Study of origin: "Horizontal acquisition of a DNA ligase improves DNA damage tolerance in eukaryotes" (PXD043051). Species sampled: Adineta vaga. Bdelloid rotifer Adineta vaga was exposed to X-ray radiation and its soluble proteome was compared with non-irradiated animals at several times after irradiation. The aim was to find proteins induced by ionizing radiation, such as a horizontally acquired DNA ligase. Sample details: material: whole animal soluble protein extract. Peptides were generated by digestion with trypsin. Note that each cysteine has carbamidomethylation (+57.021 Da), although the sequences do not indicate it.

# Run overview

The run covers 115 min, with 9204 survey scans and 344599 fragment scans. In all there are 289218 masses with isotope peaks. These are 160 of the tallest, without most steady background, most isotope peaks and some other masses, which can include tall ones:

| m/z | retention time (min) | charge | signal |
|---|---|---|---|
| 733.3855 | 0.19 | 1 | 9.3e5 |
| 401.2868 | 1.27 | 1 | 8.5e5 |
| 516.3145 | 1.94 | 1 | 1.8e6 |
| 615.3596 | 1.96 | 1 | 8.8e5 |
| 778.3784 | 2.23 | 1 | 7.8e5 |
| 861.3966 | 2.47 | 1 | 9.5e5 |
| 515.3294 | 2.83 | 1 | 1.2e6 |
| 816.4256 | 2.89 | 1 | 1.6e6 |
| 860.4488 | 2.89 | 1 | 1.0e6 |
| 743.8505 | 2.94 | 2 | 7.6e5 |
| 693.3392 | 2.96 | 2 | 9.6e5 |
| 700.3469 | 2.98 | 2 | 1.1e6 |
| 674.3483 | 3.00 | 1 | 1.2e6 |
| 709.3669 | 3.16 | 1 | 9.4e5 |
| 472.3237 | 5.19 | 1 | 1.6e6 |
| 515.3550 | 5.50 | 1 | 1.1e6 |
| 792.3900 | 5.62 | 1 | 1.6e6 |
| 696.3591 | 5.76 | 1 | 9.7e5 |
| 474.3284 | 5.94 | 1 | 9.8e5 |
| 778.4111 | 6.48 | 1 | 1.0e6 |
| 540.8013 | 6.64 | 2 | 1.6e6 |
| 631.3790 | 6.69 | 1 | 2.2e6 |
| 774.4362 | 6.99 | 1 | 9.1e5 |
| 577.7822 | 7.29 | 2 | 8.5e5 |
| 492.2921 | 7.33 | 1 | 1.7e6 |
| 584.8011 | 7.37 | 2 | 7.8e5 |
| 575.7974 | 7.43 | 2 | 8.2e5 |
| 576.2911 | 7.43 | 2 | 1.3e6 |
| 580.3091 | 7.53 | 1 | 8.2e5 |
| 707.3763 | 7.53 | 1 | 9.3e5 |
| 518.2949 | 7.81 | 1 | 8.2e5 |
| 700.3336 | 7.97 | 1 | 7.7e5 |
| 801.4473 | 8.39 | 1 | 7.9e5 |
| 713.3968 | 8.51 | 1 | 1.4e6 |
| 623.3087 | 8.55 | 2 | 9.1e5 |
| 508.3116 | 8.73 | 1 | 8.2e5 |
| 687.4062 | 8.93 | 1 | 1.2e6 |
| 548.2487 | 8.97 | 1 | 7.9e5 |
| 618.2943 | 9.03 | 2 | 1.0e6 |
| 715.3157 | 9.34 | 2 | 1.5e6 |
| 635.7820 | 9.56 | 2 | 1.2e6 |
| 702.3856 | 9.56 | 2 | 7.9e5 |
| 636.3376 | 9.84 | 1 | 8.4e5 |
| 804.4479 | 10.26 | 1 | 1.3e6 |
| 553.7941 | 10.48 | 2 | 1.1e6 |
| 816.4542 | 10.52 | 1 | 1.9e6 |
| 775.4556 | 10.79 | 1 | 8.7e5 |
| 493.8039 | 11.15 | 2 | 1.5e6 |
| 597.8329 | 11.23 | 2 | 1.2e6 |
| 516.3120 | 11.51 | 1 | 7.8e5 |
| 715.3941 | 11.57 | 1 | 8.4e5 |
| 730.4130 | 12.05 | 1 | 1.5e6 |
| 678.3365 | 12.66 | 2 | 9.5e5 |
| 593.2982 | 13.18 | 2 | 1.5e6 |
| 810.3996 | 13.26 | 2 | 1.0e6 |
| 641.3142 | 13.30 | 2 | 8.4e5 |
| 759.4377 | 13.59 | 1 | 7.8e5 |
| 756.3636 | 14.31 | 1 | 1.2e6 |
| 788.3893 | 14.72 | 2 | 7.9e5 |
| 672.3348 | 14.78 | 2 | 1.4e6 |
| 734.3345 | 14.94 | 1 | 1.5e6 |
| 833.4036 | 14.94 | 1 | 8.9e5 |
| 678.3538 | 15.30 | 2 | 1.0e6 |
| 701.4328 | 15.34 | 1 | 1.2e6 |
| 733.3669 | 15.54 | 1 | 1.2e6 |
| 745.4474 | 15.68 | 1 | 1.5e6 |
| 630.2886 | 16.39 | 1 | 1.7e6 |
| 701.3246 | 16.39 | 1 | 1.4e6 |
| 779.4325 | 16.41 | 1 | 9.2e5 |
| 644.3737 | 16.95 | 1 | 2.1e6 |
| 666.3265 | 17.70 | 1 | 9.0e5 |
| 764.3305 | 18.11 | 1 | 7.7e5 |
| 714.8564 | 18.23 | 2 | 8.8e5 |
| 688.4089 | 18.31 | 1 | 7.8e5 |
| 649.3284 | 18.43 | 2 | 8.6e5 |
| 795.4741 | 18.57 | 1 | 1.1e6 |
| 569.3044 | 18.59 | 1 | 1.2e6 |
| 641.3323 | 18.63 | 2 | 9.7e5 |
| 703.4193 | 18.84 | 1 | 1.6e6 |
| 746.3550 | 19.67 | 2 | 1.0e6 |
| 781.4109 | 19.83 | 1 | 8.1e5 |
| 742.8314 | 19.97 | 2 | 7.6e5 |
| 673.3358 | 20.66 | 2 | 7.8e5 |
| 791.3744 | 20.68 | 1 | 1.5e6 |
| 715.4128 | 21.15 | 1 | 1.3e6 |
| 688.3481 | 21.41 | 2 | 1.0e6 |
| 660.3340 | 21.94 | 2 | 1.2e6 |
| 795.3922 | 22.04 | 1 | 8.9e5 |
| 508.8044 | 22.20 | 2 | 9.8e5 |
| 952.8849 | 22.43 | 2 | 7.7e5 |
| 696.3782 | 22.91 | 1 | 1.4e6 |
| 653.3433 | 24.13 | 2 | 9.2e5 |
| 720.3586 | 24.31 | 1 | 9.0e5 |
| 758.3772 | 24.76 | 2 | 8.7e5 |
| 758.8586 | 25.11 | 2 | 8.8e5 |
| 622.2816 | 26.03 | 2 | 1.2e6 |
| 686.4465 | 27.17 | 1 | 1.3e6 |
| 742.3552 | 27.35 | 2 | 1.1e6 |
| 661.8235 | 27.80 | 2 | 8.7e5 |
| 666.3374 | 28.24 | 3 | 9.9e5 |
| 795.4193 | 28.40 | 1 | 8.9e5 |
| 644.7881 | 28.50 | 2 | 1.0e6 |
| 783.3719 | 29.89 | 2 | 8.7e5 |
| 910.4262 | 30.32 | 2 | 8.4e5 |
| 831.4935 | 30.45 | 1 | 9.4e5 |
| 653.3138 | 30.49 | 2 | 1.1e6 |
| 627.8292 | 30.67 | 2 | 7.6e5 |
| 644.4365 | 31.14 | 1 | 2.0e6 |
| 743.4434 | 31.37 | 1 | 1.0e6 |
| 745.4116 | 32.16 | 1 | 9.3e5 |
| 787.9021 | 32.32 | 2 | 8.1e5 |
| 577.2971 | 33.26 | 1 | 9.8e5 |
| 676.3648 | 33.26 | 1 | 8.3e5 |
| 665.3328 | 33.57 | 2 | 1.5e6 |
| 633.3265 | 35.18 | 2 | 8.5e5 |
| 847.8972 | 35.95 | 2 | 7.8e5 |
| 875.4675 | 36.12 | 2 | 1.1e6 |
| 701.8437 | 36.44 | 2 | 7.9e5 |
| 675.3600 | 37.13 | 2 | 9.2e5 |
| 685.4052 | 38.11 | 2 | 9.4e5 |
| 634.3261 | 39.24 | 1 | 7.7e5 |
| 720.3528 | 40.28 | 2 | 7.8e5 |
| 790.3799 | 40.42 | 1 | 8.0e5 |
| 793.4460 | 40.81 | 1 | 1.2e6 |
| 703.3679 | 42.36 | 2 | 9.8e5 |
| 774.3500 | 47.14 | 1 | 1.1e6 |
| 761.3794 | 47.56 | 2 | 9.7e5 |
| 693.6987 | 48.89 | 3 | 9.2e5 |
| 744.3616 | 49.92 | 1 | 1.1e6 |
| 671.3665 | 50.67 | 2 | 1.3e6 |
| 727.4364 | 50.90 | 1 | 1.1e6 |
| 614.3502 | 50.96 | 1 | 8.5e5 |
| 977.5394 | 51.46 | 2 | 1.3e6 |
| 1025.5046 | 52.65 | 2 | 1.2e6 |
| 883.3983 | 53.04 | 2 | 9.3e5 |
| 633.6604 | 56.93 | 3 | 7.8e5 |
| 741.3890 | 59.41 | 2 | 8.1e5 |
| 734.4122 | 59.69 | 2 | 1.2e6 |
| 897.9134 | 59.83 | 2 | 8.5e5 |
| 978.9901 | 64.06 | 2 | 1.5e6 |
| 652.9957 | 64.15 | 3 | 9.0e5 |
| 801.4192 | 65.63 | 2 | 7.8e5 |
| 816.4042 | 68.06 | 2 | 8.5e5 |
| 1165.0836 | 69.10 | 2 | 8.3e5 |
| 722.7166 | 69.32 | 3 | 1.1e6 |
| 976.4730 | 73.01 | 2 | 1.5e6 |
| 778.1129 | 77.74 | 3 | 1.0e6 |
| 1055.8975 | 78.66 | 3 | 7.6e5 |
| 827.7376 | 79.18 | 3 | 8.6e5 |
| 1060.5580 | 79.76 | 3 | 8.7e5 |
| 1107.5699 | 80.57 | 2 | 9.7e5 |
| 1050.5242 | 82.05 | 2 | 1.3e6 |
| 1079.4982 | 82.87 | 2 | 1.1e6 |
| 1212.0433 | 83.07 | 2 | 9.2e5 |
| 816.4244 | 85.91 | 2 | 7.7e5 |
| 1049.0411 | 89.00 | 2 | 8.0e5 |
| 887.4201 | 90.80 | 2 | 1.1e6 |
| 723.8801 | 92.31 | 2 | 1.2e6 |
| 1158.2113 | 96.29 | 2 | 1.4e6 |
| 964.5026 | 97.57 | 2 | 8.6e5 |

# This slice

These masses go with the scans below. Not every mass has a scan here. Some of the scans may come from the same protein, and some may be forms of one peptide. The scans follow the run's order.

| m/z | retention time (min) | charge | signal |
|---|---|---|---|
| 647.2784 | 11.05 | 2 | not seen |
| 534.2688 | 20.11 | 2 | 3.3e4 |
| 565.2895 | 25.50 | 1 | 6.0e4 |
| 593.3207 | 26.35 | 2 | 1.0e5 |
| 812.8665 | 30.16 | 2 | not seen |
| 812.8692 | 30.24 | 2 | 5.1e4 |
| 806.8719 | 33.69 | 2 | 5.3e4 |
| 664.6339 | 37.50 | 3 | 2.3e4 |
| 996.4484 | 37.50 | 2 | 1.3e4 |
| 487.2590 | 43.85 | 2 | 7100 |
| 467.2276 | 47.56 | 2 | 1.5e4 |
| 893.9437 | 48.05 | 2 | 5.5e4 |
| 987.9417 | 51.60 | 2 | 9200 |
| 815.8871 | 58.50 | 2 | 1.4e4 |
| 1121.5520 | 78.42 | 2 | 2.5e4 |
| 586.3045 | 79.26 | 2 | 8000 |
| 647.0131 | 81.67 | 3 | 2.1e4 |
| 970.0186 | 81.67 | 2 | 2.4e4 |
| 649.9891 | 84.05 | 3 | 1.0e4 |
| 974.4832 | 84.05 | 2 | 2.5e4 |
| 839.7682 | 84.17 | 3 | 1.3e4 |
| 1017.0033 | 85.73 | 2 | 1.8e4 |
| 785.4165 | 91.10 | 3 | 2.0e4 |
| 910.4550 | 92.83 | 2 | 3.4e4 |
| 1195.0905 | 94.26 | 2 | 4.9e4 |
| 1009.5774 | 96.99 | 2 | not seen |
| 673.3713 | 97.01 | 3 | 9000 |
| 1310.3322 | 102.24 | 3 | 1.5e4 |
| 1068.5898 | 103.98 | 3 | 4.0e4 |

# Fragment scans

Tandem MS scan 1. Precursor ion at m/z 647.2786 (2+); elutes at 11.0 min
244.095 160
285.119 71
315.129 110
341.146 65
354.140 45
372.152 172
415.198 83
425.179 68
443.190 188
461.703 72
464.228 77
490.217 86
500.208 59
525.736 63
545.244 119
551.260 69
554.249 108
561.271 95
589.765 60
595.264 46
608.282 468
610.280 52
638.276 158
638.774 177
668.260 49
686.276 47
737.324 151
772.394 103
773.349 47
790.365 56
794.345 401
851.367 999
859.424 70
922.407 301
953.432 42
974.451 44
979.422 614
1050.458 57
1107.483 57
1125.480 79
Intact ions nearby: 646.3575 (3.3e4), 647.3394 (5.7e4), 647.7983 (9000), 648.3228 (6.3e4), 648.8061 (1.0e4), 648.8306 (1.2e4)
Peak assignments: 244.095 b3, 315.129 b4, 354.140 b5-H2O, 372.152 b5, 425.179 b6-H2O, 443.190 b6, 461.703 y10++, 464.228 y4, 490.217 y11++, 500.208 b7, 525.736 y12++, 545.244 y13-H2O++, 551.260 y5, 554.249 y13++, 589.765 y14++, 608.282 y6, 638.276 p-H2O++, 638.774 p-H2O++ M+1, 668.260 b9-H2O, 686.276 b9, 737.324 y7, 794.345 y8, 851.367 y9, 922.407 y10, 979.422 y11, 1050.458 y12, 1107.483 y13
Matches: {"DAGAGAGGEGSGMTR": "99%"}

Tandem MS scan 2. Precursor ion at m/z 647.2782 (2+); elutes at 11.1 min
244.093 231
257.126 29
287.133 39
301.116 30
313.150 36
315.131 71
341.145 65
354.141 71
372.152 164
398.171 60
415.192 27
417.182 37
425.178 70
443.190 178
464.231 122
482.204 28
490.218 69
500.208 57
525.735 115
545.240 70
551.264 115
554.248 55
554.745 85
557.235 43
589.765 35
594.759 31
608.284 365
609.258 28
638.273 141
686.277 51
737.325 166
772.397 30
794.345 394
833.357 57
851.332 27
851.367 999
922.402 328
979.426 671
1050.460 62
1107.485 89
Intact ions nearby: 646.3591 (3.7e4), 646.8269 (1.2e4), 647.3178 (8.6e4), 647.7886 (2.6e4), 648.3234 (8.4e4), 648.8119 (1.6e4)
The same precursor as scan 1 and at about the same time. Recurring here: that scan's y10, y11, y11++, y12, y12++, y13, y13++ and y14++.
Peak assignments: 244.093 b3, 257.126 int AGAG, 287.133 a4, 301.116 int GGEG, 315.131 b4, 354.141 b5-H2O, 372.152 b5, 415.192 a6, 417.182 y9-H2O++, 425.178 b6-H2O, 443.190 b6, 464.231 y4, 482.204 b7-H2O, 490.218 y11++, 500.208 b7, 525.735 y12++, 545.240 y13-H2O++, 551.264 y5, 554.248 y13++, 557.235 b8, 589.765 y14++, 608.284 y6, 638.273 p-H2O++, 686.277 b9, 737.325 y7, 794.345 y8, 833.357 y9-H2O, 851.367 y9, 922.402 y10, 979.426 y11, 1050.460 y12, 1107.485 y13
Matches: {"DAGAGAGGEGSGMTR": "99%"}

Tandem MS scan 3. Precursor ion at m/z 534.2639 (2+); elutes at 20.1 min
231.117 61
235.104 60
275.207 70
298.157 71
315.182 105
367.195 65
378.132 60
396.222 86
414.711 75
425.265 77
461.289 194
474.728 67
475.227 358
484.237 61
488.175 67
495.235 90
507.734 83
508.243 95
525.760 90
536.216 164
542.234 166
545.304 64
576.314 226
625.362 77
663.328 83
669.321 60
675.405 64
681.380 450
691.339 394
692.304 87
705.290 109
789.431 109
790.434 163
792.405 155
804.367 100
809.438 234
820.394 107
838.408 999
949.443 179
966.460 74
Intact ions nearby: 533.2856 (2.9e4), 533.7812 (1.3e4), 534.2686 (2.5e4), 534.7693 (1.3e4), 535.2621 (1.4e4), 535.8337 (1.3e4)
Peak assignments: 275.207 y2, 315.182 int WK, 378.132 int FDD, 461.289 y3, 474.728 y7-H2O++, 475.227 y7-NH3++, 576.314 y4, 691.339 y5, 820.394 y6-H2O, 838.408 y6, 949.443 y7-NH3, 966.460 y7
Matches: {"TQFDDWKK": "99%"}

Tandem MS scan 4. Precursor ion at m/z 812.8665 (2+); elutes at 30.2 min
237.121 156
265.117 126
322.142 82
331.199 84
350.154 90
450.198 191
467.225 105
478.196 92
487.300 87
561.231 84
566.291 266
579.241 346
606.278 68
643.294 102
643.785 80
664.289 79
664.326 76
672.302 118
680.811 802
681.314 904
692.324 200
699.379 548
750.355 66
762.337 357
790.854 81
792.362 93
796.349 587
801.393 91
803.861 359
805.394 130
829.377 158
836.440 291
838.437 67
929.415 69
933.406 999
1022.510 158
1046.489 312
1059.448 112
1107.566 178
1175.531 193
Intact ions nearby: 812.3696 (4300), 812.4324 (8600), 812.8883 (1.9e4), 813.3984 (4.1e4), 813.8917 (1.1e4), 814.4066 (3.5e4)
Peak assignments: no ion series assigned
Matches: not identified

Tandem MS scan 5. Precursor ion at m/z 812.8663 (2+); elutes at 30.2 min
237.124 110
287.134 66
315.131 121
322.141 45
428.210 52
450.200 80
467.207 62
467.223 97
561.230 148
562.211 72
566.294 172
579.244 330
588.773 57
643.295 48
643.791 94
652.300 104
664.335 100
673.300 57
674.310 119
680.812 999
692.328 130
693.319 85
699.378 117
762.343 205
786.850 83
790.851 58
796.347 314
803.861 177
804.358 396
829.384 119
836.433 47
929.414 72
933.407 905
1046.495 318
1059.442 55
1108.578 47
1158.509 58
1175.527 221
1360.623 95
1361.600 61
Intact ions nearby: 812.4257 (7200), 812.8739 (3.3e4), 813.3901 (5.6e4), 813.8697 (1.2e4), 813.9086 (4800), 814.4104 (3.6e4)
Peak assignments: no ion series assigned
Matches: unidentified

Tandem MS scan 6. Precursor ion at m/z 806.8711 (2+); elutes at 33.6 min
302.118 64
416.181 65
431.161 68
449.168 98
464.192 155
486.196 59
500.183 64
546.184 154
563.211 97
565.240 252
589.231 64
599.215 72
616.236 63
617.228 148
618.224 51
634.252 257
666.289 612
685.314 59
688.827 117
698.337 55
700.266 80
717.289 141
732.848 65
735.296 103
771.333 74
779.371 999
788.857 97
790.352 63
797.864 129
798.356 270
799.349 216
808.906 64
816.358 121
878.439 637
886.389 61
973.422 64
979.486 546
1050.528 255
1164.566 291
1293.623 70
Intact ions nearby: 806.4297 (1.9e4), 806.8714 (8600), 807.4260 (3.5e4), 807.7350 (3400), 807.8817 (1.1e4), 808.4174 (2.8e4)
Peak assignments: 302.118 b3-H2O, 431.161 b4-H2O, 449.168 b4, 464.192 y3, 546.184 b5-NH3, 563.211 b5, 565.240 y4, 616.236 b6-H2O, 617.228 b6-NH3, 634.252 b6, 666.289 y5, 688.827 y12-H2O++, 717.289 b7-H2O, 735.296 b7, 779.371 y6, 797.864 p-H2O++, 798.356 p-NH3++, 816.358 b8-H2O, 878.439 y7, 979.486 y8, 1050.528 y9, 1164.566 y10
Matches: {"MSTENATVLTTCER": "99%"}

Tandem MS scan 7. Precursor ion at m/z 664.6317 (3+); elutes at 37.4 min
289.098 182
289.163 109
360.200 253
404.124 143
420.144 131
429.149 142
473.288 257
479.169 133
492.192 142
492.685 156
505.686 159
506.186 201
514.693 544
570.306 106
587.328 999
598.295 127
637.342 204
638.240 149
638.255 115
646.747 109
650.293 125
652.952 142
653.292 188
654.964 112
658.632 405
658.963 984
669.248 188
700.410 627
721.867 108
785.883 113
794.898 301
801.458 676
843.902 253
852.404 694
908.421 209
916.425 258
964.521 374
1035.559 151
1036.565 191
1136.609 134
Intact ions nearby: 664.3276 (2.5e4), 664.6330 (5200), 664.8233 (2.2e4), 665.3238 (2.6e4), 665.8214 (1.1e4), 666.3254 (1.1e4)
Peak assignments: 289.098 b2, 289.163 y2, 360.200 y3, 404.124 b3, 473.288 y4, 479.169 b8++, 505.686 b9-H2O++, 506.186 b9-H2O++ M+1, 514.693 b9++, 570.306 y5-NH3, 587.328 y5, 637.342 y11++, 638.240 b11-NH3++, 646.747 b11++, 658.632 p-H2O+++, 658.963 p-NH3+++, 700.410 y6, 785.883 y14-H2O++, 794.898 y14++, 801.458 y7, 843.902 y15-NH3++, 852.404 y15++, 916.425 y16++, 964.521 y8, 1035.559 y9, 1036.565 y9 M+1, 1136.609 y10
Matches: {"CQDEADHTAYTINLANR": "99%"}

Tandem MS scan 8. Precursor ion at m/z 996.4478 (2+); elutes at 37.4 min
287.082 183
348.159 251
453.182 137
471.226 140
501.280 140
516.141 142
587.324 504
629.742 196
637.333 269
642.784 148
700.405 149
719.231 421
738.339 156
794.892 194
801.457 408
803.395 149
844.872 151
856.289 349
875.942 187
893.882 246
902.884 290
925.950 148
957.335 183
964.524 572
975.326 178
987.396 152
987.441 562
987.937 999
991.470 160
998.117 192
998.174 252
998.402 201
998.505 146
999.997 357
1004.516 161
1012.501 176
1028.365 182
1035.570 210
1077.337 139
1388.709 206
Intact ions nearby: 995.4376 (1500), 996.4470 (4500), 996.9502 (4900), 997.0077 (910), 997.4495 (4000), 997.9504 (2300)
Same neutral mass as scan 7, at another charge and at about the same time. Recurring here: scan 7's y5, y6, y7, y8, y9, y11++ and y14++.
Peak assignments: 516.141 b4-NH3, 587.324 y5, 637.333 y11++, 700.405 y6, 719.231 b6, 794.892 y14++, 801.457 y7, 856.289 b7, 957.335 b8, 964.524 y8, 987.441 p-H2O++, 987.937 p-NH3++, 1028.365 b9, 1035.570 y9, 1388.709 y12
Matches: {"CQDEADHTAYTINLANR": "99%"}

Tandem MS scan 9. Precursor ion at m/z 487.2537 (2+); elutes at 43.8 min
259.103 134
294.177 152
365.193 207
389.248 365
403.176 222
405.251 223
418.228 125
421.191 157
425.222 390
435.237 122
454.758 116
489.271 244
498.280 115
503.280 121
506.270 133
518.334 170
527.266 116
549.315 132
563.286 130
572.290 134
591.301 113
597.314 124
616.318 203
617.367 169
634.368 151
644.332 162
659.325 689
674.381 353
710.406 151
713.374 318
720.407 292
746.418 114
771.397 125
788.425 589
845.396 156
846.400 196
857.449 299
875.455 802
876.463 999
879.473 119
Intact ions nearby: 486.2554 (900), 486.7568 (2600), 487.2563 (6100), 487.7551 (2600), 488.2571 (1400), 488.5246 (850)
Peak assignments: 294.177 y2, 425.222 y3, 572.290 y4, 659.325 y5, 845.396 y6
Matches: {"KWSFMFK": "98%"}

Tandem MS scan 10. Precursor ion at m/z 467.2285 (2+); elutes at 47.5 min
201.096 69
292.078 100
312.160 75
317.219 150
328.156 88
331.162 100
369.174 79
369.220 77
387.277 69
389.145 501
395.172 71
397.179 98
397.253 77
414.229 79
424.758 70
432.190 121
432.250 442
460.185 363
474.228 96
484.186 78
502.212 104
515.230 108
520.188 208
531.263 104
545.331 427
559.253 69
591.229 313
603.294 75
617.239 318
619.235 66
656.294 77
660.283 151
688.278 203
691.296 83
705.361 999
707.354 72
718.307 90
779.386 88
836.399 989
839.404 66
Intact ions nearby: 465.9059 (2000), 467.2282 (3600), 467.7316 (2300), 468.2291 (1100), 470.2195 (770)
Peak assignments: 292.078 int MC, 317.219 y3, 414.229 y4-H2O, 432.250 y4, 460.185 int CLDA, 502.212 b4, 520.188 int MCLD, 545.331 y5, 617.239 b5, 660.283 a6, 688.278 b6, 705.361 y6, 836.399 y7
Matches: {"PMCLDAVK": "99%"}

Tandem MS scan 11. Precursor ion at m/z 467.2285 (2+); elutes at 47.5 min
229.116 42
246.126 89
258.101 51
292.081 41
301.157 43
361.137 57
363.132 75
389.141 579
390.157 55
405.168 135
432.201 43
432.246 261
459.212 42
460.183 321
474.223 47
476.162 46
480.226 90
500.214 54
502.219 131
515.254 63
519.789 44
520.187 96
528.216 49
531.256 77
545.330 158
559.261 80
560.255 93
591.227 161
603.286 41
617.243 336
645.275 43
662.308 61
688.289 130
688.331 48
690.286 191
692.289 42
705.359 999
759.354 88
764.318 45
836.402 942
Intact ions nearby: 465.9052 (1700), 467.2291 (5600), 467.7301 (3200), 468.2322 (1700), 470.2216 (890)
Same precursor as scan 10 and at about the same time. Recurring here: that scan's b4, b5, y4, y5, y6 and y7.
Peak assignments: 292.081 int MC, 361.137 a3, 432.246 y4, 474.223 a4, 502.219 b4, 520.187 int MCLD, 545.330 y5, 617.243 b5, 688.331 y6-NH3, 705.359 y6, 836.402 y7
Matches: {"PMCLDAVK": "99%"}

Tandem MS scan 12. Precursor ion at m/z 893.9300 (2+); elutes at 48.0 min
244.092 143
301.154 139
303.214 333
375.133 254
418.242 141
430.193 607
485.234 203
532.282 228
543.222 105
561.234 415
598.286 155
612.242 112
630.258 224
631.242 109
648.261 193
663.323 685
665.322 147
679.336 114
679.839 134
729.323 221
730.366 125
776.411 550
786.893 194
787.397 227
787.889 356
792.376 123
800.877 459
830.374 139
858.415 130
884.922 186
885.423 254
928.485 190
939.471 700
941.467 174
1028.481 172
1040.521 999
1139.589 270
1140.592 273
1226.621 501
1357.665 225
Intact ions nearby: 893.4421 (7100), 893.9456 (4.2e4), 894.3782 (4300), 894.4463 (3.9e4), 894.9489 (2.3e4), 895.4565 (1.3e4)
Peak assignments: no ion series assigned
Matches: no confident match

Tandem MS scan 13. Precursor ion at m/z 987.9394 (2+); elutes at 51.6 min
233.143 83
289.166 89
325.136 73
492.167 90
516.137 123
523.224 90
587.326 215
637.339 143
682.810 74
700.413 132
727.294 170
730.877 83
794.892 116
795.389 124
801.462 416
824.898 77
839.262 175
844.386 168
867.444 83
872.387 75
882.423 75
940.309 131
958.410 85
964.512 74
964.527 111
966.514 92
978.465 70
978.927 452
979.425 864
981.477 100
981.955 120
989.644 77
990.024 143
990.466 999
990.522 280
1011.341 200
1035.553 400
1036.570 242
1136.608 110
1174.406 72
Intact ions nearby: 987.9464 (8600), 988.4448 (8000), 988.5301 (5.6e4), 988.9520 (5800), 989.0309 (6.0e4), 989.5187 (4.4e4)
Compared with scan 7, this peptide measures about 17.01 Da lighter. The peaks in common include scan 7's y5, y6, y7, y8, y9, y10, y11++ and y14++.
Peak assignments: 289.166 y2, 516.137 b4, 587.326 y5, 637.339 y11++, 700.413 y6, 794.892 y14++, 795.389 y14++ M+1, 801.462 y7, 839.262 b7, 940.309 b8, 964.527 y8, 978.927 p-H2O++, 979.425 p-NH3++, 1011.341 b9, 1035.553 y9, 1136.608 y10, 1174.406 b10
Matches: {"CQ(-nh3)DEADHTAYTINLANR": "75%"}

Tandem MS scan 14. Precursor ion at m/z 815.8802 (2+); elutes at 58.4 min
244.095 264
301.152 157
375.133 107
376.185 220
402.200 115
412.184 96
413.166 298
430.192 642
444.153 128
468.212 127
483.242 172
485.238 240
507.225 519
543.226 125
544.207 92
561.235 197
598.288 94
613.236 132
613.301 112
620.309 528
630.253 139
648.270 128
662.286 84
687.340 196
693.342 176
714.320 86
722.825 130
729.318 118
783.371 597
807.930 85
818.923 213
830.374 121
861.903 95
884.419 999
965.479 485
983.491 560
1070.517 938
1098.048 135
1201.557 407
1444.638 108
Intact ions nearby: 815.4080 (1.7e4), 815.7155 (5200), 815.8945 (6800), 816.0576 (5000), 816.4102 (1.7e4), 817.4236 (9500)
Peak assignments: no ion series assigned
Matches: unknown

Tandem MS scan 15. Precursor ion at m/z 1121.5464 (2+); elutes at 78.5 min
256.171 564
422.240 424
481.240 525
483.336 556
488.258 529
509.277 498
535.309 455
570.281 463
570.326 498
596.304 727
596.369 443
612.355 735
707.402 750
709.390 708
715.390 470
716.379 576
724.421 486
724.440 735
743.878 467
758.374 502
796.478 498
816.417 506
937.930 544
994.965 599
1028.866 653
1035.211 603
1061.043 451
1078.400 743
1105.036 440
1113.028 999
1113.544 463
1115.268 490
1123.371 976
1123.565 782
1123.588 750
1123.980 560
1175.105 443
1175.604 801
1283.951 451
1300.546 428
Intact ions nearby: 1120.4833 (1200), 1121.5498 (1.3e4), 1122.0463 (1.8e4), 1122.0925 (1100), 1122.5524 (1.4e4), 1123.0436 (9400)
Peak assignments: 422.240 y3, 509.277 y4, 596.304 y5, 596.369 b6, 707.402 b7-NH3, 709.390 y6, 724.440 b7, 1113.028 p-NH3++, 1300.546 y11
Matches: {"LAAIINQAFDDSNCLSSQFK": "90%"}

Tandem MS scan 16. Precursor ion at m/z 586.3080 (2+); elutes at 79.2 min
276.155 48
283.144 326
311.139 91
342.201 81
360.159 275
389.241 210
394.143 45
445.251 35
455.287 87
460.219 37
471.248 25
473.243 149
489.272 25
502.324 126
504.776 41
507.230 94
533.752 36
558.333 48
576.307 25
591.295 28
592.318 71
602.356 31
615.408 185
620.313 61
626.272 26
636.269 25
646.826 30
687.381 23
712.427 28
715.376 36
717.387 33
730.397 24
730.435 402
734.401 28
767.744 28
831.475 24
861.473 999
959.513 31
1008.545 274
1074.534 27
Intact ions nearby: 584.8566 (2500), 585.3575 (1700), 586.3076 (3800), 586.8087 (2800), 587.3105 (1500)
Peak assignments: 276.155 y2, 283.144 a2, 311.139 b2, 342.201 int DLL, 360.159 int MDL, 389.241 y3, 394.143 int FMD, 455.287 int DLLL, 473.243 int MDLL, 502.324 y4, 504.776 y8++, 507.230 int FMDL, 615.408 y5, 712.427 y6-H2O, 730.435 y6, 861.473 y7, 1008.545 y8
Matches: {"YFMDLLLEK": "99%"}

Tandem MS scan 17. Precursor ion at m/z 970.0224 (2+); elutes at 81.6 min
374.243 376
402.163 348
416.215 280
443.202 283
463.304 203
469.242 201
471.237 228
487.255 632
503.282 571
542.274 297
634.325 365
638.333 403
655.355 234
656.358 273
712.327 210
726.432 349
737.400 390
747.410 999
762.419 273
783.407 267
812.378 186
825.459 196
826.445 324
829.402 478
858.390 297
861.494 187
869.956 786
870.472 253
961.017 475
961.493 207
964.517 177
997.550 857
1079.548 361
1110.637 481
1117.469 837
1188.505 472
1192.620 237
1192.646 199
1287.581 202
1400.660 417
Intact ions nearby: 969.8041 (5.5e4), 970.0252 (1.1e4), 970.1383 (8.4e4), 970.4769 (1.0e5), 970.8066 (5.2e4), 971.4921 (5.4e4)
Peak assignments: 374.243 y3, 402.163 int SQAD, 416.215 b4, 463.304 int VIHI, 469.242 b5-H2O, 487.255 b5, 503.282 y4, 634.325 y5, 712.327 b7-H2O, 747.410 y6, 762.419 y13++, 783.407 b14++, 812.378 b8-NH3, 826.445 y14++, 829.402 b8, 869.956 y15++, 961.017 p-H2O++, 961.493 p-NH3++, 997.550 y8, 1079.548 b10, 1110.637 y9, 1192.620 b11
Matches: {"SLSQADQVIHILMEVQK": "99%"}

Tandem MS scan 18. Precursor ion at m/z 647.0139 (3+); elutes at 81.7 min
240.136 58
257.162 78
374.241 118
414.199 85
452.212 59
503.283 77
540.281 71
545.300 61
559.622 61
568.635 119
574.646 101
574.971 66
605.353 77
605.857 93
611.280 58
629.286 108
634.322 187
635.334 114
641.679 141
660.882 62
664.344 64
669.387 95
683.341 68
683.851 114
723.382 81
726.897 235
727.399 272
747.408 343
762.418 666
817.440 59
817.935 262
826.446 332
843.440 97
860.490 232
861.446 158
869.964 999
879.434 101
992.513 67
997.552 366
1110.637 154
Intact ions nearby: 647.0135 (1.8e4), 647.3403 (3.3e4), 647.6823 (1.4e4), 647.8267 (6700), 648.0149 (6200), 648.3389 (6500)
Same neutral mass as scan 17, at another charge and at about the same time. Recurring here: scan 17's y4, y5, y6, y8, y9, y13++, y14++ and y15++.
Peak assignments: 257.162 y2-H2O, 374.241 y3, 414.199 int ADQV, 503.283 y4, 540.281 b10++, 605.353 y10++, 605.857 y10++ M+1, 634.322 y5, 669.387 y11++, 726.897 y12++, 727.399 y12++ M+1, 747.408 y6, 762.418 y13++, 817.440 y14-H2O++, 817.935 y14-NH3++, 826.446 y14++, 860.490 y7, 861.446 y15-NH3++, 869.964 y15++, 997.552 y8, 1110.637 y9
Matches: {"SLSQADQVIHILMEVQK": "99%"}

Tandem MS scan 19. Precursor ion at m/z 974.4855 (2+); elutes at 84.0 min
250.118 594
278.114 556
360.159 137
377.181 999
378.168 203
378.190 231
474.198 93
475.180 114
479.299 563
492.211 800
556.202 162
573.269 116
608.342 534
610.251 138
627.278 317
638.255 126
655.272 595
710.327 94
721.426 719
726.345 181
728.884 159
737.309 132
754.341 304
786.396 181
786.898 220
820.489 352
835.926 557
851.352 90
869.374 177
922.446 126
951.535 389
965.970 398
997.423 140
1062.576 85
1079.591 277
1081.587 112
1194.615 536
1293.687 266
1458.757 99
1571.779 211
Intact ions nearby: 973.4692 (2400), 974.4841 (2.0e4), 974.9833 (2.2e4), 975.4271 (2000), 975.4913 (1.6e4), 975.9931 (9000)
Peak assignments: 250.118 a2, 278.114 b2, 360.159 b3-NH3, 377.181 b3, 378.168 int YVD, 474.198 b4-H2O, 475.180 b4-NH3, 479.299 y4, 492.211 b4, 608.342 y5, 627.278 a5, 655.272 b5, 721.426 y6, 726.345 a6, 728.884 y12++, 737.309 b6-NH3, 754.341 b6, 786.396 y13++, 786.898 y13++ M+1, 820.489 y7, 835.926 y14++, 851.352 b7-H2O, 869.374 b7, 951.535 y8, 965.970 p-NH3++, 997.423 b8, 1062.576 y9-NH3, 1079.591 y9, 1194.615 y10, 1293.687 y11, 1571.779 y13
Matches: {"NYVDYVDQMVLEGFKK": "99%"}

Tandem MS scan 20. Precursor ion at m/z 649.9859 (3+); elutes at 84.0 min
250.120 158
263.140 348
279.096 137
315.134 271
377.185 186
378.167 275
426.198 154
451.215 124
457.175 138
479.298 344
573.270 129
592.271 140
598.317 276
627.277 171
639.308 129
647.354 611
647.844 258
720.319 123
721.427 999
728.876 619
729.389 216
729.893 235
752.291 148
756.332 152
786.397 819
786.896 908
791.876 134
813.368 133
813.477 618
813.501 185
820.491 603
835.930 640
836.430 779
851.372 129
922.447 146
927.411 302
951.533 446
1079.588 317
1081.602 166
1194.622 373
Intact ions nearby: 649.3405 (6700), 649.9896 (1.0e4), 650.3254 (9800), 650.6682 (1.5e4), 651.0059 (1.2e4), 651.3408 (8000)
The same neutral mass as scan 19, in a different charge state and at about the same time. Shared peaks include that scan's y6, y7, y8, y9, y10, y12++, y13++ and y14++.
Peak assignments: 250.120 a2, 263.140 int YV, 279.096 int DY, 377.185 b3, 378.167 int YVD, 479.298 y4, 647.354 y11++, 721.427 y6, 728.876 y12++, 786.397 y13++, 786.896 y13++ M+1, 820.491 y7, 835.930 y14++, 836.430 y14++ M+1, 851.372 b7-H2O, 951.533 y8, 1079.588 y9, 1194.622 y10
Matches: {"NYVDYVDQMVLEGFKK": "99%"}

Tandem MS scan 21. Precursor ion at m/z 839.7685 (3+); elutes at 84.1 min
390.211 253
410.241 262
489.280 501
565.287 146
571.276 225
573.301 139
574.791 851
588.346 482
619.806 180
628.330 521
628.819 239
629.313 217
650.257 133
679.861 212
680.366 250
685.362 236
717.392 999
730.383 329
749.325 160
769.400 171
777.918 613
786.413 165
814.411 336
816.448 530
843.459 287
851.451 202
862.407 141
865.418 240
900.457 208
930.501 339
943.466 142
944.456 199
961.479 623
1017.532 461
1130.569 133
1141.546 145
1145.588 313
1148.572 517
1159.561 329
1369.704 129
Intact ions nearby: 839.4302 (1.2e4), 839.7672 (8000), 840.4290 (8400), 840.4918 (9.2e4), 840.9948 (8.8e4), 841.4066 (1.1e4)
Peak assignments: 571.276 b12-H2O++, 574.791 y9++, 619.806 b13-H2O++, 628.819 b13++, 679.861 y11++, 680.366 y11++ M+1, 685.362 b14++, 730.383 b7, 843.459 b8, 865.418 y6, 1130.569 y9-H2O, 1141.546 b12-H2O, 1148.572 y9, 1159.561 b12, 1369.704 b14
Matches: {"KDSSQALLDGGSPLPSVEVEFWR": "90%"}

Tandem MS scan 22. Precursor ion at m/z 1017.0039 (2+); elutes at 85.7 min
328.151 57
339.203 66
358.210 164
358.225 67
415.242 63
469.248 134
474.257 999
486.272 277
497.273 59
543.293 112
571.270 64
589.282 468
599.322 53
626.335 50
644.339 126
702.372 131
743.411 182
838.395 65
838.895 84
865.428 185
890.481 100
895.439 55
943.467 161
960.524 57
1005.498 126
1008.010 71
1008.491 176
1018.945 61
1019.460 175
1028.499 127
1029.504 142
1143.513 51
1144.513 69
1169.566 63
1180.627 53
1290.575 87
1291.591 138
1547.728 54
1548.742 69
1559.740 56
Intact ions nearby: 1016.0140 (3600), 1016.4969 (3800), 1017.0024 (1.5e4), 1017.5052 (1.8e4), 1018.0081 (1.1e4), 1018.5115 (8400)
Peak assignments: 328.151 int PET, 339.203 int PIQ, 358.210 b3, 469.248 b4-NH3, 474.257 y4, 486.272 b4, 497.273 int PIQGT, 543.293 b5, 571.270 y5-H2O, 589.282 y5, 626.335 b6-H2O, 644.339 b6, 702.372 y6, 743.411 b7, 838.395 y14++, 838.895 y14++ M+1, 865.428 y7, 890.481 b8, 943.467 y16++, 1005.498 b9, 1008.010 p-H2O++, 1008.491 p-NH3++, 1028.499 y8, 1029.504 y8 M+1, 1143.513 y9, 1144.513 y9 M+1, 1290.575 y10, 1547.728 y13, 1548.742 y13 M+1, 1559.740 b13
Matches: {"FPIQGTVFDYYIDPETK": "99%"}

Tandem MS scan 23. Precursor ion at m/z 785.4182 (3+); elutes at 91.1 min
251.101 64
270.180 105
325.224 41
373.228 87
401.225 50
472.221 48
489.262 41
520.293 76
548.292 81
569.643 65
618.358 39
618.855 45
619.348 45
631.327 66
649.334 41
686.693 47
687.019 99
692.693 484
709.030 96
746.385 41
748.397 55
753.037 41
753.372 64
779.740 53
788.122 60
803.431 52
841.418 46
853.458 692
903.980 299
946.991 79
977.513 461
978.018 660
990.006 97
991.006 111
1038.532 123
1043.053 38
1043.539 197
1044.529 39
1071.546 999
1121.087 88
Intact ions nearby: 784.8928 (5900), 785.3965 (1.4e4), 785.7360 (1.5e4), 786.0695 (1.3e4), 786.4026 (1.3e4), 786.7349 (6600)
Peak assignments: 618.358 y10++, 618.855 y10++ M+1, 631.327 b6-H2O, 649.334 b6, 746.385 b7, 779.740 p-NH3+++, 853.458 y14++, 1038.532 b18-NH3++, 1071.546 y18++, 1121.087 y19++
Matches: {"LVSMFAPMLERPIIFEAFSR": "90%"}

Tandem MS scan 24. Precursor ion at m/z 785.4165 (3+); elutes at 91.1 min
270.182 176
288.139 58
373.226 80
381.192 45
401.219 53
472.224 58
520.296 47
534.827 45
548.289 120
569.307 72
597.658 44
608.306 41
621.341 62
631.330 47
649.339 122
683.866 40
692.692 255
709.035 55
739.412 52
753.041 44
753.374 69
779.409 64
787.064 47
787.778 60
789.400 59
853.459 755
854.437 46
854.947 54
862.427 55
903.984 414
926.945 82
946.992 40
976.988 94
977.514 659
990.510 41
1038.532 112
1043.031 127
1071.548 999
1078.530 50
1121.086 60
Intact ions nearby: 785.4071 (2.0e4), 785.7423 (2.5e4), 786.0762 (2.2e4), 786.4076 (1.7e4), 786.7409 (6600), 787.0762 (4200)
The same precursor as scan 23 and at about the same time. The peaks in common include that scan's b6, y14++, y18++ and y19++.
Peak assignments: 621.341 a6, 631.330 b6-H2O, 649.339 b6, 739.412 y12++, 779.409 p-H2O+++, 853.459 y14++, 990.510 b9, 1038.532 b18-NH3++, 1071.548 y18++, 1121.086 y19++
Matches: {"LVSMFAPMLERPIIFEAFSR": "90%"}

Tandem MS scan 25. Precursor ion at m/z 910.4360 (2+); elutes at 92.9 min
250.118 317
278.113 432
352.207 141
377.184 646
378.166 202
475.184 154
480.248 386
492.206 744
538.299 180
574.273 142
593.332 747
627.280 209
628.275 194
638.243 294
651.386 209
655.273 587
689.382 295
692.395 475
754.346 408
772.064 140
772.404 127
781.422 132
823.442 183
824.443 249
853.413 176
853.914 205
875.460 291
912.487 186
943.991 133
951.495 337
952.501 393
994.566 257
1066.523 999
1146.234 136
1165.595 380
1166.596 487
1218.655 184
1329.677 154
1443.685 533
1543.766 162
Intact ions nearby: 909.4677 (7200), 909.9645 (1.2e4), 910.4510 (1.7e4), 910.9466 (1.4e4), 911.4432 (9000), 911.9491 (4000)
Compared with scan 20, the neutral mass is about 128.08 Da lighter. Shared peaks include scan 20's b3. Moved by the same mass: that scan's y8 to 823.442 (y7 here), y9 to 951.495 (y8 here), y10 to 1066.523 (y9 here).
Peak assignments: 250.118 a2, 278.113 b2, 377.184 b3, 378.166 int YVD, 475.184 b4-NH3, 480.248 y4, 492.206 b4, 593.332 y5, 627.280 a5, 638.243 b5-NH3, 655.273 b5, 692.395 y6, 754.346 b6, 823.442 y7, 853.413 y14++, 853.914 y14++ M+1, 951.495 y8, 952.501 y8 M+1, 1066.523 y9, 1165.595 y10, 1166.596 y10 M+1, 1443.685 y12
Matches: {"NYVDYVDQMVLEGFK": "99%"}

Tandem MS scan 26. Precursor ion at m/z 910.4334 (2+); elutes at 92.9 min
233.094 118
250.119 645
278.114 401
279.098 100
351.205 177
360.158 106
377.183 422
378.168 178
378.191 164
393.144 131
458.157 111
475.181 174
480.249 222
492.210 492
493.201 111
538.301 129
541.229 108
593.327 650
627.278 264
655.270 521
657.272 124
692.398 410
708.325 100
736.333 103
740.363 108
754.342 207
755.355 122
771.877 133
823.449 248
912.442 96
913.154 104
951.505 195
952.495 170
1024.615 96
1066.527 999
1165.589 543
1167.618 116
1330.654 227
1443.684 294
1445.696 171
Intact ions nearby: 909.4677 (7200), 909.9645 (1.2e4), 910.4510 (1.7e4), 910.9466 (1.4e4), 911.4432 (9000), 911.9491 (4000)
The same precursor as scan 25 and at about the same time. The peaks in common include that scan's y4, y5, y6, y7, y8, y9, y10 and y12.
Peak assignments: 250.119 a2, 278.114 b2, 279.098 int DY, 351.205 y3, 360.158 b3-NH3, 377.183 b3, 378.168 int YVD, 475.181 b4-NH3, 480.249 y4, 492.210 b4, 541.229 int YVDY, 593.327 y5, 627.278 a5, 655.270 b5, 692.398 y6, 736.333 b6-H2O, 754.342 b6, 771.877 y13++, 823.449 y7, 951.505 y8, 1066.527 y9, 1165.589 y10, 1443.684 y12
Matches: {"NYVDYVDQMVLEGFK": "99%"}

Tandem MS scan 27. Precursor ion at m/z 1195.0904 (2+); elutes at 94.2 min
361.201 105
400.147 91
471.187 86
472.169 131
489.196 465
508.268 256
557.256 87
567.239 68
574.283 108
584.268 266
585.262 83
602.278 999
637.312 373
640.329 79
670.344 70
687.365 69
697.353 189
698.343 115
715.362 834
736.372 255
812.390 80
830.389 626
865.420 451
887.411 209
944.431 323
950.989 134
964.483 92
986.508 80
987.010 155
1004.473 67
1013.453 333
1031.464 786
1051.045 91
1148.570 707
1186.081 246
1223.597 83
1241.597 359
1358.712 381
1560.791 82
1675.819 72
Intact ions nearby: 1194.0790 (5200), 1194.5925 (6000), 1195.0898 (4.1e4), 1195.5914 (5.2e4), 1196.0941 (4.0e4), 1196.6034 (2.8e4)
Relative to scan 21, the neutral mass is about 128.12 Da lighter. Shared peaks include scan 21's y6 and y9. Moved by the same mass: scan 21's b7 to 602.278 (b6 here), b12 to 1031.464 (b11 here), b14 to 1241.597 (b13 here).
Peak assignments: 361.201 y2, 400.147 b4-H2O, 471.187 b5-H2O, 472.169 b5-NH3, 489.196 b5, 508.268 y3, 574.283 a6, 584.268 b6-H2O, 585.262 b6-NH3, 602.278 b6, 637.312 y4, 687.365 a7, 697.353 b7-H2O, 698.343 b7-NH3, 715.362 b7, 736.372 y5, 812.390 b8-H2O, 830.389 b8, 865.420 y6, 887.411 b9, 944.431 b10, 950.989 y17++, 964.483 y7, 986.508 y18++, 987.010 y18++ M+1, 1013.453 b11-H2O, 1031.464 b11, 1148.570 y9, 1186.081 p-H2O++, 1223.597 b13-H2O, 1241.597 b13, 1358.712 y11
Matches: {"DSSQALLDGGSPLPSVEVEFWR": "99%"}

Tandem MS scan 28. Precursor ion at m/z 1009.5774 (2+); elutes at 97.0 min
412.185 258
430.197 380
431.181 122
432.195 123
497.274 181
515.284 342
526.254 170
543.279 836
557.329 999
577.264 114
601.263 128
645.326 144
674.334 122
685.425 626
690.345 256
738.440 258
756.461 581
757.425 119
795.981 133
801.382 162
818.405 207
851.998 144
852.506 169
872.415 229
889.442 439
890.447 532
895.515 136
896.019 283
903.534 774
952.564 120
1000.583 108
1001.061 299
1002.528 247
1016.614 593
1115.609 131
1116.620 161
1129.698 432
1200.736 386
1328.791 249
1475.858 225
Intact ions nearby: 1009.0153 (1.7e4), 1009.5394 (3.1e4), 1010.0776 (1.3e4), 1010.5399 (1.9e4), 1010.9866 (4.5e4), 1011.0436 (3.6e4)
Peak assignments: 412.185 b4-H2O, 430.197 b4, 515.284 a5, 526.254 b5-NH3, 543.279 b5, 557.329 y5, 685.425 y6, 690.345 b6, 738.440 y13++, 756.461 y7, 801.382 b7-NH3, 818.405 b7, 851.998 y15++, 852.506 y15++ M+1, 872.415 b8-NH3, 889.442 b8, 895.515 y16++, 896.019 y16++ M+1, 903.534 y8, 1001.061 p-NH3++, 1002.528 b9, 1016.614 y9, 1115.609 b10, 1116.620 b10 M+1, 1129.698 y10, 1200.736 y11, 1328.791 y12, 1475.858 y13
Matches: {"DLSNIFQAILFAKPEAIK": "99%"}

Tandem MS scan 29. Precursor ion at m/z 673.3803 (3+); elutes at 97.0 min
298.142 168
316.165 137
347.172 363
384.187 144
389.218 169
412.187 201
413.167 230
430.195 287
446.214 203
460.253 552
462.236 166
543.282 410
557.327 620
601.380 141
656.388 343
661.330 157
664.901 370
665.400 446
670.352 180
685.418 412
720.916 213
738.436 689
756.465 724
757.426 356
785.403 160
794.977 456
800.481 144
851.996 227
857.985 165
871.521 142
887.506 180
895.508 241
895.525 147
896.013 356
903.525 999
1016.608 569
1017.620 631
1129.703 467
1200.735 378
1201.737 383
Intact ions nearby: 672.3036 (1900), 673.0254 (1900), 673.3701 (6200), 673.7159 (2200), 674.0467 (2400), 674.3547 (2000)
The same neutral mass as scan 28, in a different charge state and at about the same time. Recurring here: that scan's y7, y8, y9, y10, y11, y13++, y15++ and y16++.
Peak assignments: 298.142 b3-H2O, 347.172 int FQA, 389.218 int IFQ, 412.187 b4-H2O, 413.167 b4-NH3, 430.195 b4, 460.253 int IFQA, 462.236 int SNIF, 543.282 b5, 557.327 y5, 656.388 y12-NH3++, 664.901 y12++, 665.400 y12++ M+1, 685.418 y6, 738.436 y13++, 756.465 y7, 794.977 y14++, 851.996 y15++, 895.508 y16++, 896.013 y16++ M+1, 903.525 y8, 1016.608 y9, 1017.620 y9 M+1, 1129.703 y10, 1200.735 y11, 1201.737 y11 M+1
Matches: {"DLSNIFQAILFAKPEAIK": "99%"}

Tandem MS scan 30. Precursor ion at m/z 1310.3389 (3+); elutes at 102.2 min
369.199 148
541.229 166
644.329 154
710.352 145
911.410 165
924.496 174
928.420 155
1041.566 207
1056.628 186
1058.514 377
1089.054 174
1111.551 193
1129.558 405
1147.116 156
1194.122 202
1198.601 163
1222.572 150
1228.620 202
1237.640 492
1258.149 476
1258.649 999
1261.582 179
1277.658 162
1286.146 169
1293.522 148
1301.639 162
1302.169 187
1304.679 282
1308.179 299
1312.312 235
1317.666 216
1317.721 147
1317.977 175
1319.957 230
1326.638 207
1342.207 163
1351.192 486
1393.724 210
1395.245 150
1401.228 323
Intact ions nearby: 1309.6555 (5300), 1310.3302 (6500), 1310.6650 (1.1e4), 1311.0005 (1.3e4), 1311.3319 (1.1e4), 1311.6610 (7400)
Peak assignments: 644.329 b6, 1056.628 y9, 1058.514 b9, 1111.551 b10-H2O, 1129.558 b10, 1228.620 b11, 1258.149 y21++, 1258.649 y21++ M+1, 1351.192 y23++
Matches: {"LSSLNEDWLAVSVPFNFYTTSEMLQSILEKPLEK": "60%"}

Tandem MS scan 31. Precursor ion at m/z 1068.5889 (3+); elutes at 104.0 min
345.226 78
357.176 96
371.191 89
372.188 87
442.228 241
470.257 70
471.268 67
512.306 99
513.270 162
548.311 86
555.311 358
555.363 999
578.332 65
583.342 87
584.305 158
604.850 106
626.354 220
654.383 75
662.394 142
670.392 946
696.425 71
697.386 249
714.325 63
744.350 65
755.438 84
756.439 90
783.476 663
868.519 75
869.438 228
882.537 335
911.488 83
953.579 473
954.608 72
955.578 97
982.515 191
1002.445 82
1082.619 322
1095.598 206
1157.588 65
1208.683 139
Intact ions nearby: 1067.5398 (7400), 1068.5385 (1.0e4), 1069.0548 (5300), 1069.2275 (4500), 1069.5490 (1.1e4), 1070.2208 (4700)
Peak assignments: 345.226 y3, 357.176 int IEN, 371.191 b3, 442.228 b4, 470.257 int LIEN, 555.311 b5, 555.363 y5, 626.354 b6, 670.392 y6, 697.386 b7, 783.476 y7, 869.438 b9, 882.537 y8, 953.579 y9, 982.515 b10, 1082.619 y10, 1095.598 b11, 1208.683 b12
Matches: {"IEQAIAAGDILLIENIDESIEAVLDPLLGR": "99%"}

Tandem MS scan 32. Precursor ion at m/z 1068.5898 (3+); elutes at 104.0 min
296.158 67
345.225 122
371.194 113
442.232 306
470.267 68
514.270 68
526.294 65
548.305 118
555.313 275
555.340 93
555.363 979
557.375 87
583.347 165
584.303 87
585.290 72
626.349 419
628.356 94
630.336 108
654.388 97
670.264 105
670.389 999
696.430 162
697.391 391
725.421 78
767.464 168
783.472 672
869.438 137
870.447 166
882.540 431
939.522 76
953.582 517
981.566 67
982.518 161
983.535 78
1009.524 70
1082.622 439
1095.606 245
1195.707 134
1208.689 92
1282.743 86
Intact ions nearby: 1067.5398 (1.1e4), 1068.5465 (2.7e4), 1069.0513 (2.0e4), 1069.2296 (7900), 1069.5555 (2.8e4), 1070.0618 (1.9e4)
The same precursor as scan 31 and at about the same time. Shared peaks include that scan's b12, y3, y5, y6, y7, y8, y9 and y10.
Peak assignments: 345.225 y3, 371.194 b3, 442.232 b4, 555.313 b5, 555.363 y5, 626.349 b6, 670.389 y6, 697.391 b7, 783.472 y7, 869.438 b9, 882.540 y8, 953.582 y9, 982.518 b10, 1082.622 y10, 1095.606 b11, 1195.707 y11, 1208.689 b12, 1282.743 y12
Matches: {"IEQAIAAGDILLIENIDESIEAVLDPLLGR": "99%"}

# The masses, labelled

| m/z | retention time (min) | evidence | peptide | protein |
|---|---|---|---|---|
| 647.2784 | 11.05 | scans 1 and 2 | DAGAGAGGEGSGMTR | a variant or close relative of Dynein beta chain, ciliary (A0A813T3S5) |
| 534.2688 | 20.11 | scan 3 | TQFDDWKK | a variant or close relative of Dynein beta chain, ciliary (A0A813T3S5) |
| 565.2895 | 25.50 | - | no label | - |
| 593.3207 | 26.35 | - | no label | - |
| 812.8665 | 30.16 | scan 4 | no label | - |
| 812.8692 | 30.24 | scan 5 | no label | - |
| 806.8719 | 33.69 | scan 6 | MSTENATVLTTCER | a variant or close relative of Dynein beta chain, ciliary (A0A813T3S5) |
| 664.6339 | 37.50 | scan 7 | CQDEADHTAYTINLANR | a variant or close relative of Dynein beta chain, ciliary (A0A813T3S5) |
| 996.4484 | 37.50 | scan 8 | CQDEADHTAYTINLANR | a variant or close relative of Dynein beta chain, ciliary (A0A813T3S5) |
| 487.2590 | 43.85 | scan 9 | KWSFMFK | a variant or close relative of Dynein beta chain, ciliary (A0A813T3S5) |
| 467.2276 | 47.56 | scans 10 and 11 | PMCLDAVK | a variant or close relative of Dynein beta chain, ciliary (A0A813T3S5) |
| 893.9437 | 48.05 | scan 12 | no label | - |
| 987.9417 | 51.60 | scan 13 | CQ(-nh3)DEADHTAYTINLANR (uncertain) | a variant or close relative of Dynein beta chain, ciliary (A0A813T3S5), if the peptide is right |
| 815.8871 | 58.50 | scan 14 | no label | - |
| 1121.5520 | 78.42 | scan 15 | LAAIINQAFDDSNCLSSQFK | a variant or close relative of Dynein beta chain, ciliary (A0A813T3S5) |
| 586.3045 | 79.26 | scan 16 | YFMDLLLEK | a variant or close relative of Dynein beta chain, ciliary (A0A813T3S5) |
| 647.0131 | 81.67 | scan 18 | SLSQADQVIHILMEVQK | a variant or close relative of Dynein beta chain, ciliary (A0A813T3S5) |
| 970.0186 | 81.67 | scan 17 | SLSQADQVIHILMEVQK | a variant or close relative of Dynein beta chain, ciliary (A0A813T3S5) |
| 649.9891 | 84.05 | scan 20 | NYVDYVDQMVLEGFKK | a variant or close relative of Dynein beta chain, ciliary (A0A813T3S5) |
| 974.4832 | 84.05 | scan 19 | NYVDYVDQMVLEGFKK | a variant or close relative of Dynein beta chain, ciliary (A0A813T3S5) |
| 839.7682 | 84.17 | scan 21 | KDSSQALLDGGSPLPSVEVEFWR | a variant or close relative of Dynein beta chain, ciliary (A0A813T3S5) |
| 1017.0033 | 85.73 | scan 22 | FPIQGTVFDYYIDPETK | a variant or close relative of Dynein beta chain, ciliary (A0A813T3S5) |
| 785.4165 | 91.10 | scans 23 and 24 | LVSMFAPMLERPIIFEAFSR | a variant or close relative of Dynein beta chain, ciliary (A0A813T3S5) |
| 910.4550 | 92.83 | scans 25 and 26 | NYVDYVDQMVLEGFK | a variant or close relative of Dynein beta chain, ciliary (A0A813T3S5) |
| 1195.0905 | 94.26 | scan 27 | DSSQALLDGGSPLPSVEVEFWR | a variant or close relative of Dynein beta chain, ciliary (A0A813T3S5) |
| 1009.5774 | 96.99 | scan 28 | DLSNIFQAILFAKPEAIK | a variant or close relative of Dynein beta chain, ciliary (A0A813T3S5) |
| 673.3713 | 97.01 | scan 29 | DLSNIFQAILFAKPEAIK | a variant or close relative of Dynein beta chain, ciliary (A0A813T3S5) |
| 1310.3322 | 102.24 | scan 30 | LSSLNEDWLAVSVPFNFYTTSEMLQSILEKPLEK (uncertain) | a variant or close relative of Dynein beta chain, ciliary (A0A813T3S5), if the peptide is right |
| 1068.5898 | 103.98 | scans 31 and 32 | IEQAIAAGDILLIENIDESIEAVLDPLLGR | a variant or close relative of Dynein beta chain, ciliary (A0A813T3S5) |

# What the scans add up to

- Scans 1, 2, 3, 6, 7, 8, 9, 10, 11, 15, 16, 17, 18, 19, 20, 21, 22, 23, 24, 25, 26, 27, 28, 29, 31 and 32: 17 peptides of Dynein beta chain, ciliary (EDS130_LOCUS5098, A0A813T3S5, Adineta ricciae) or of its close relatives. Scans 13 and 30 may belong here too.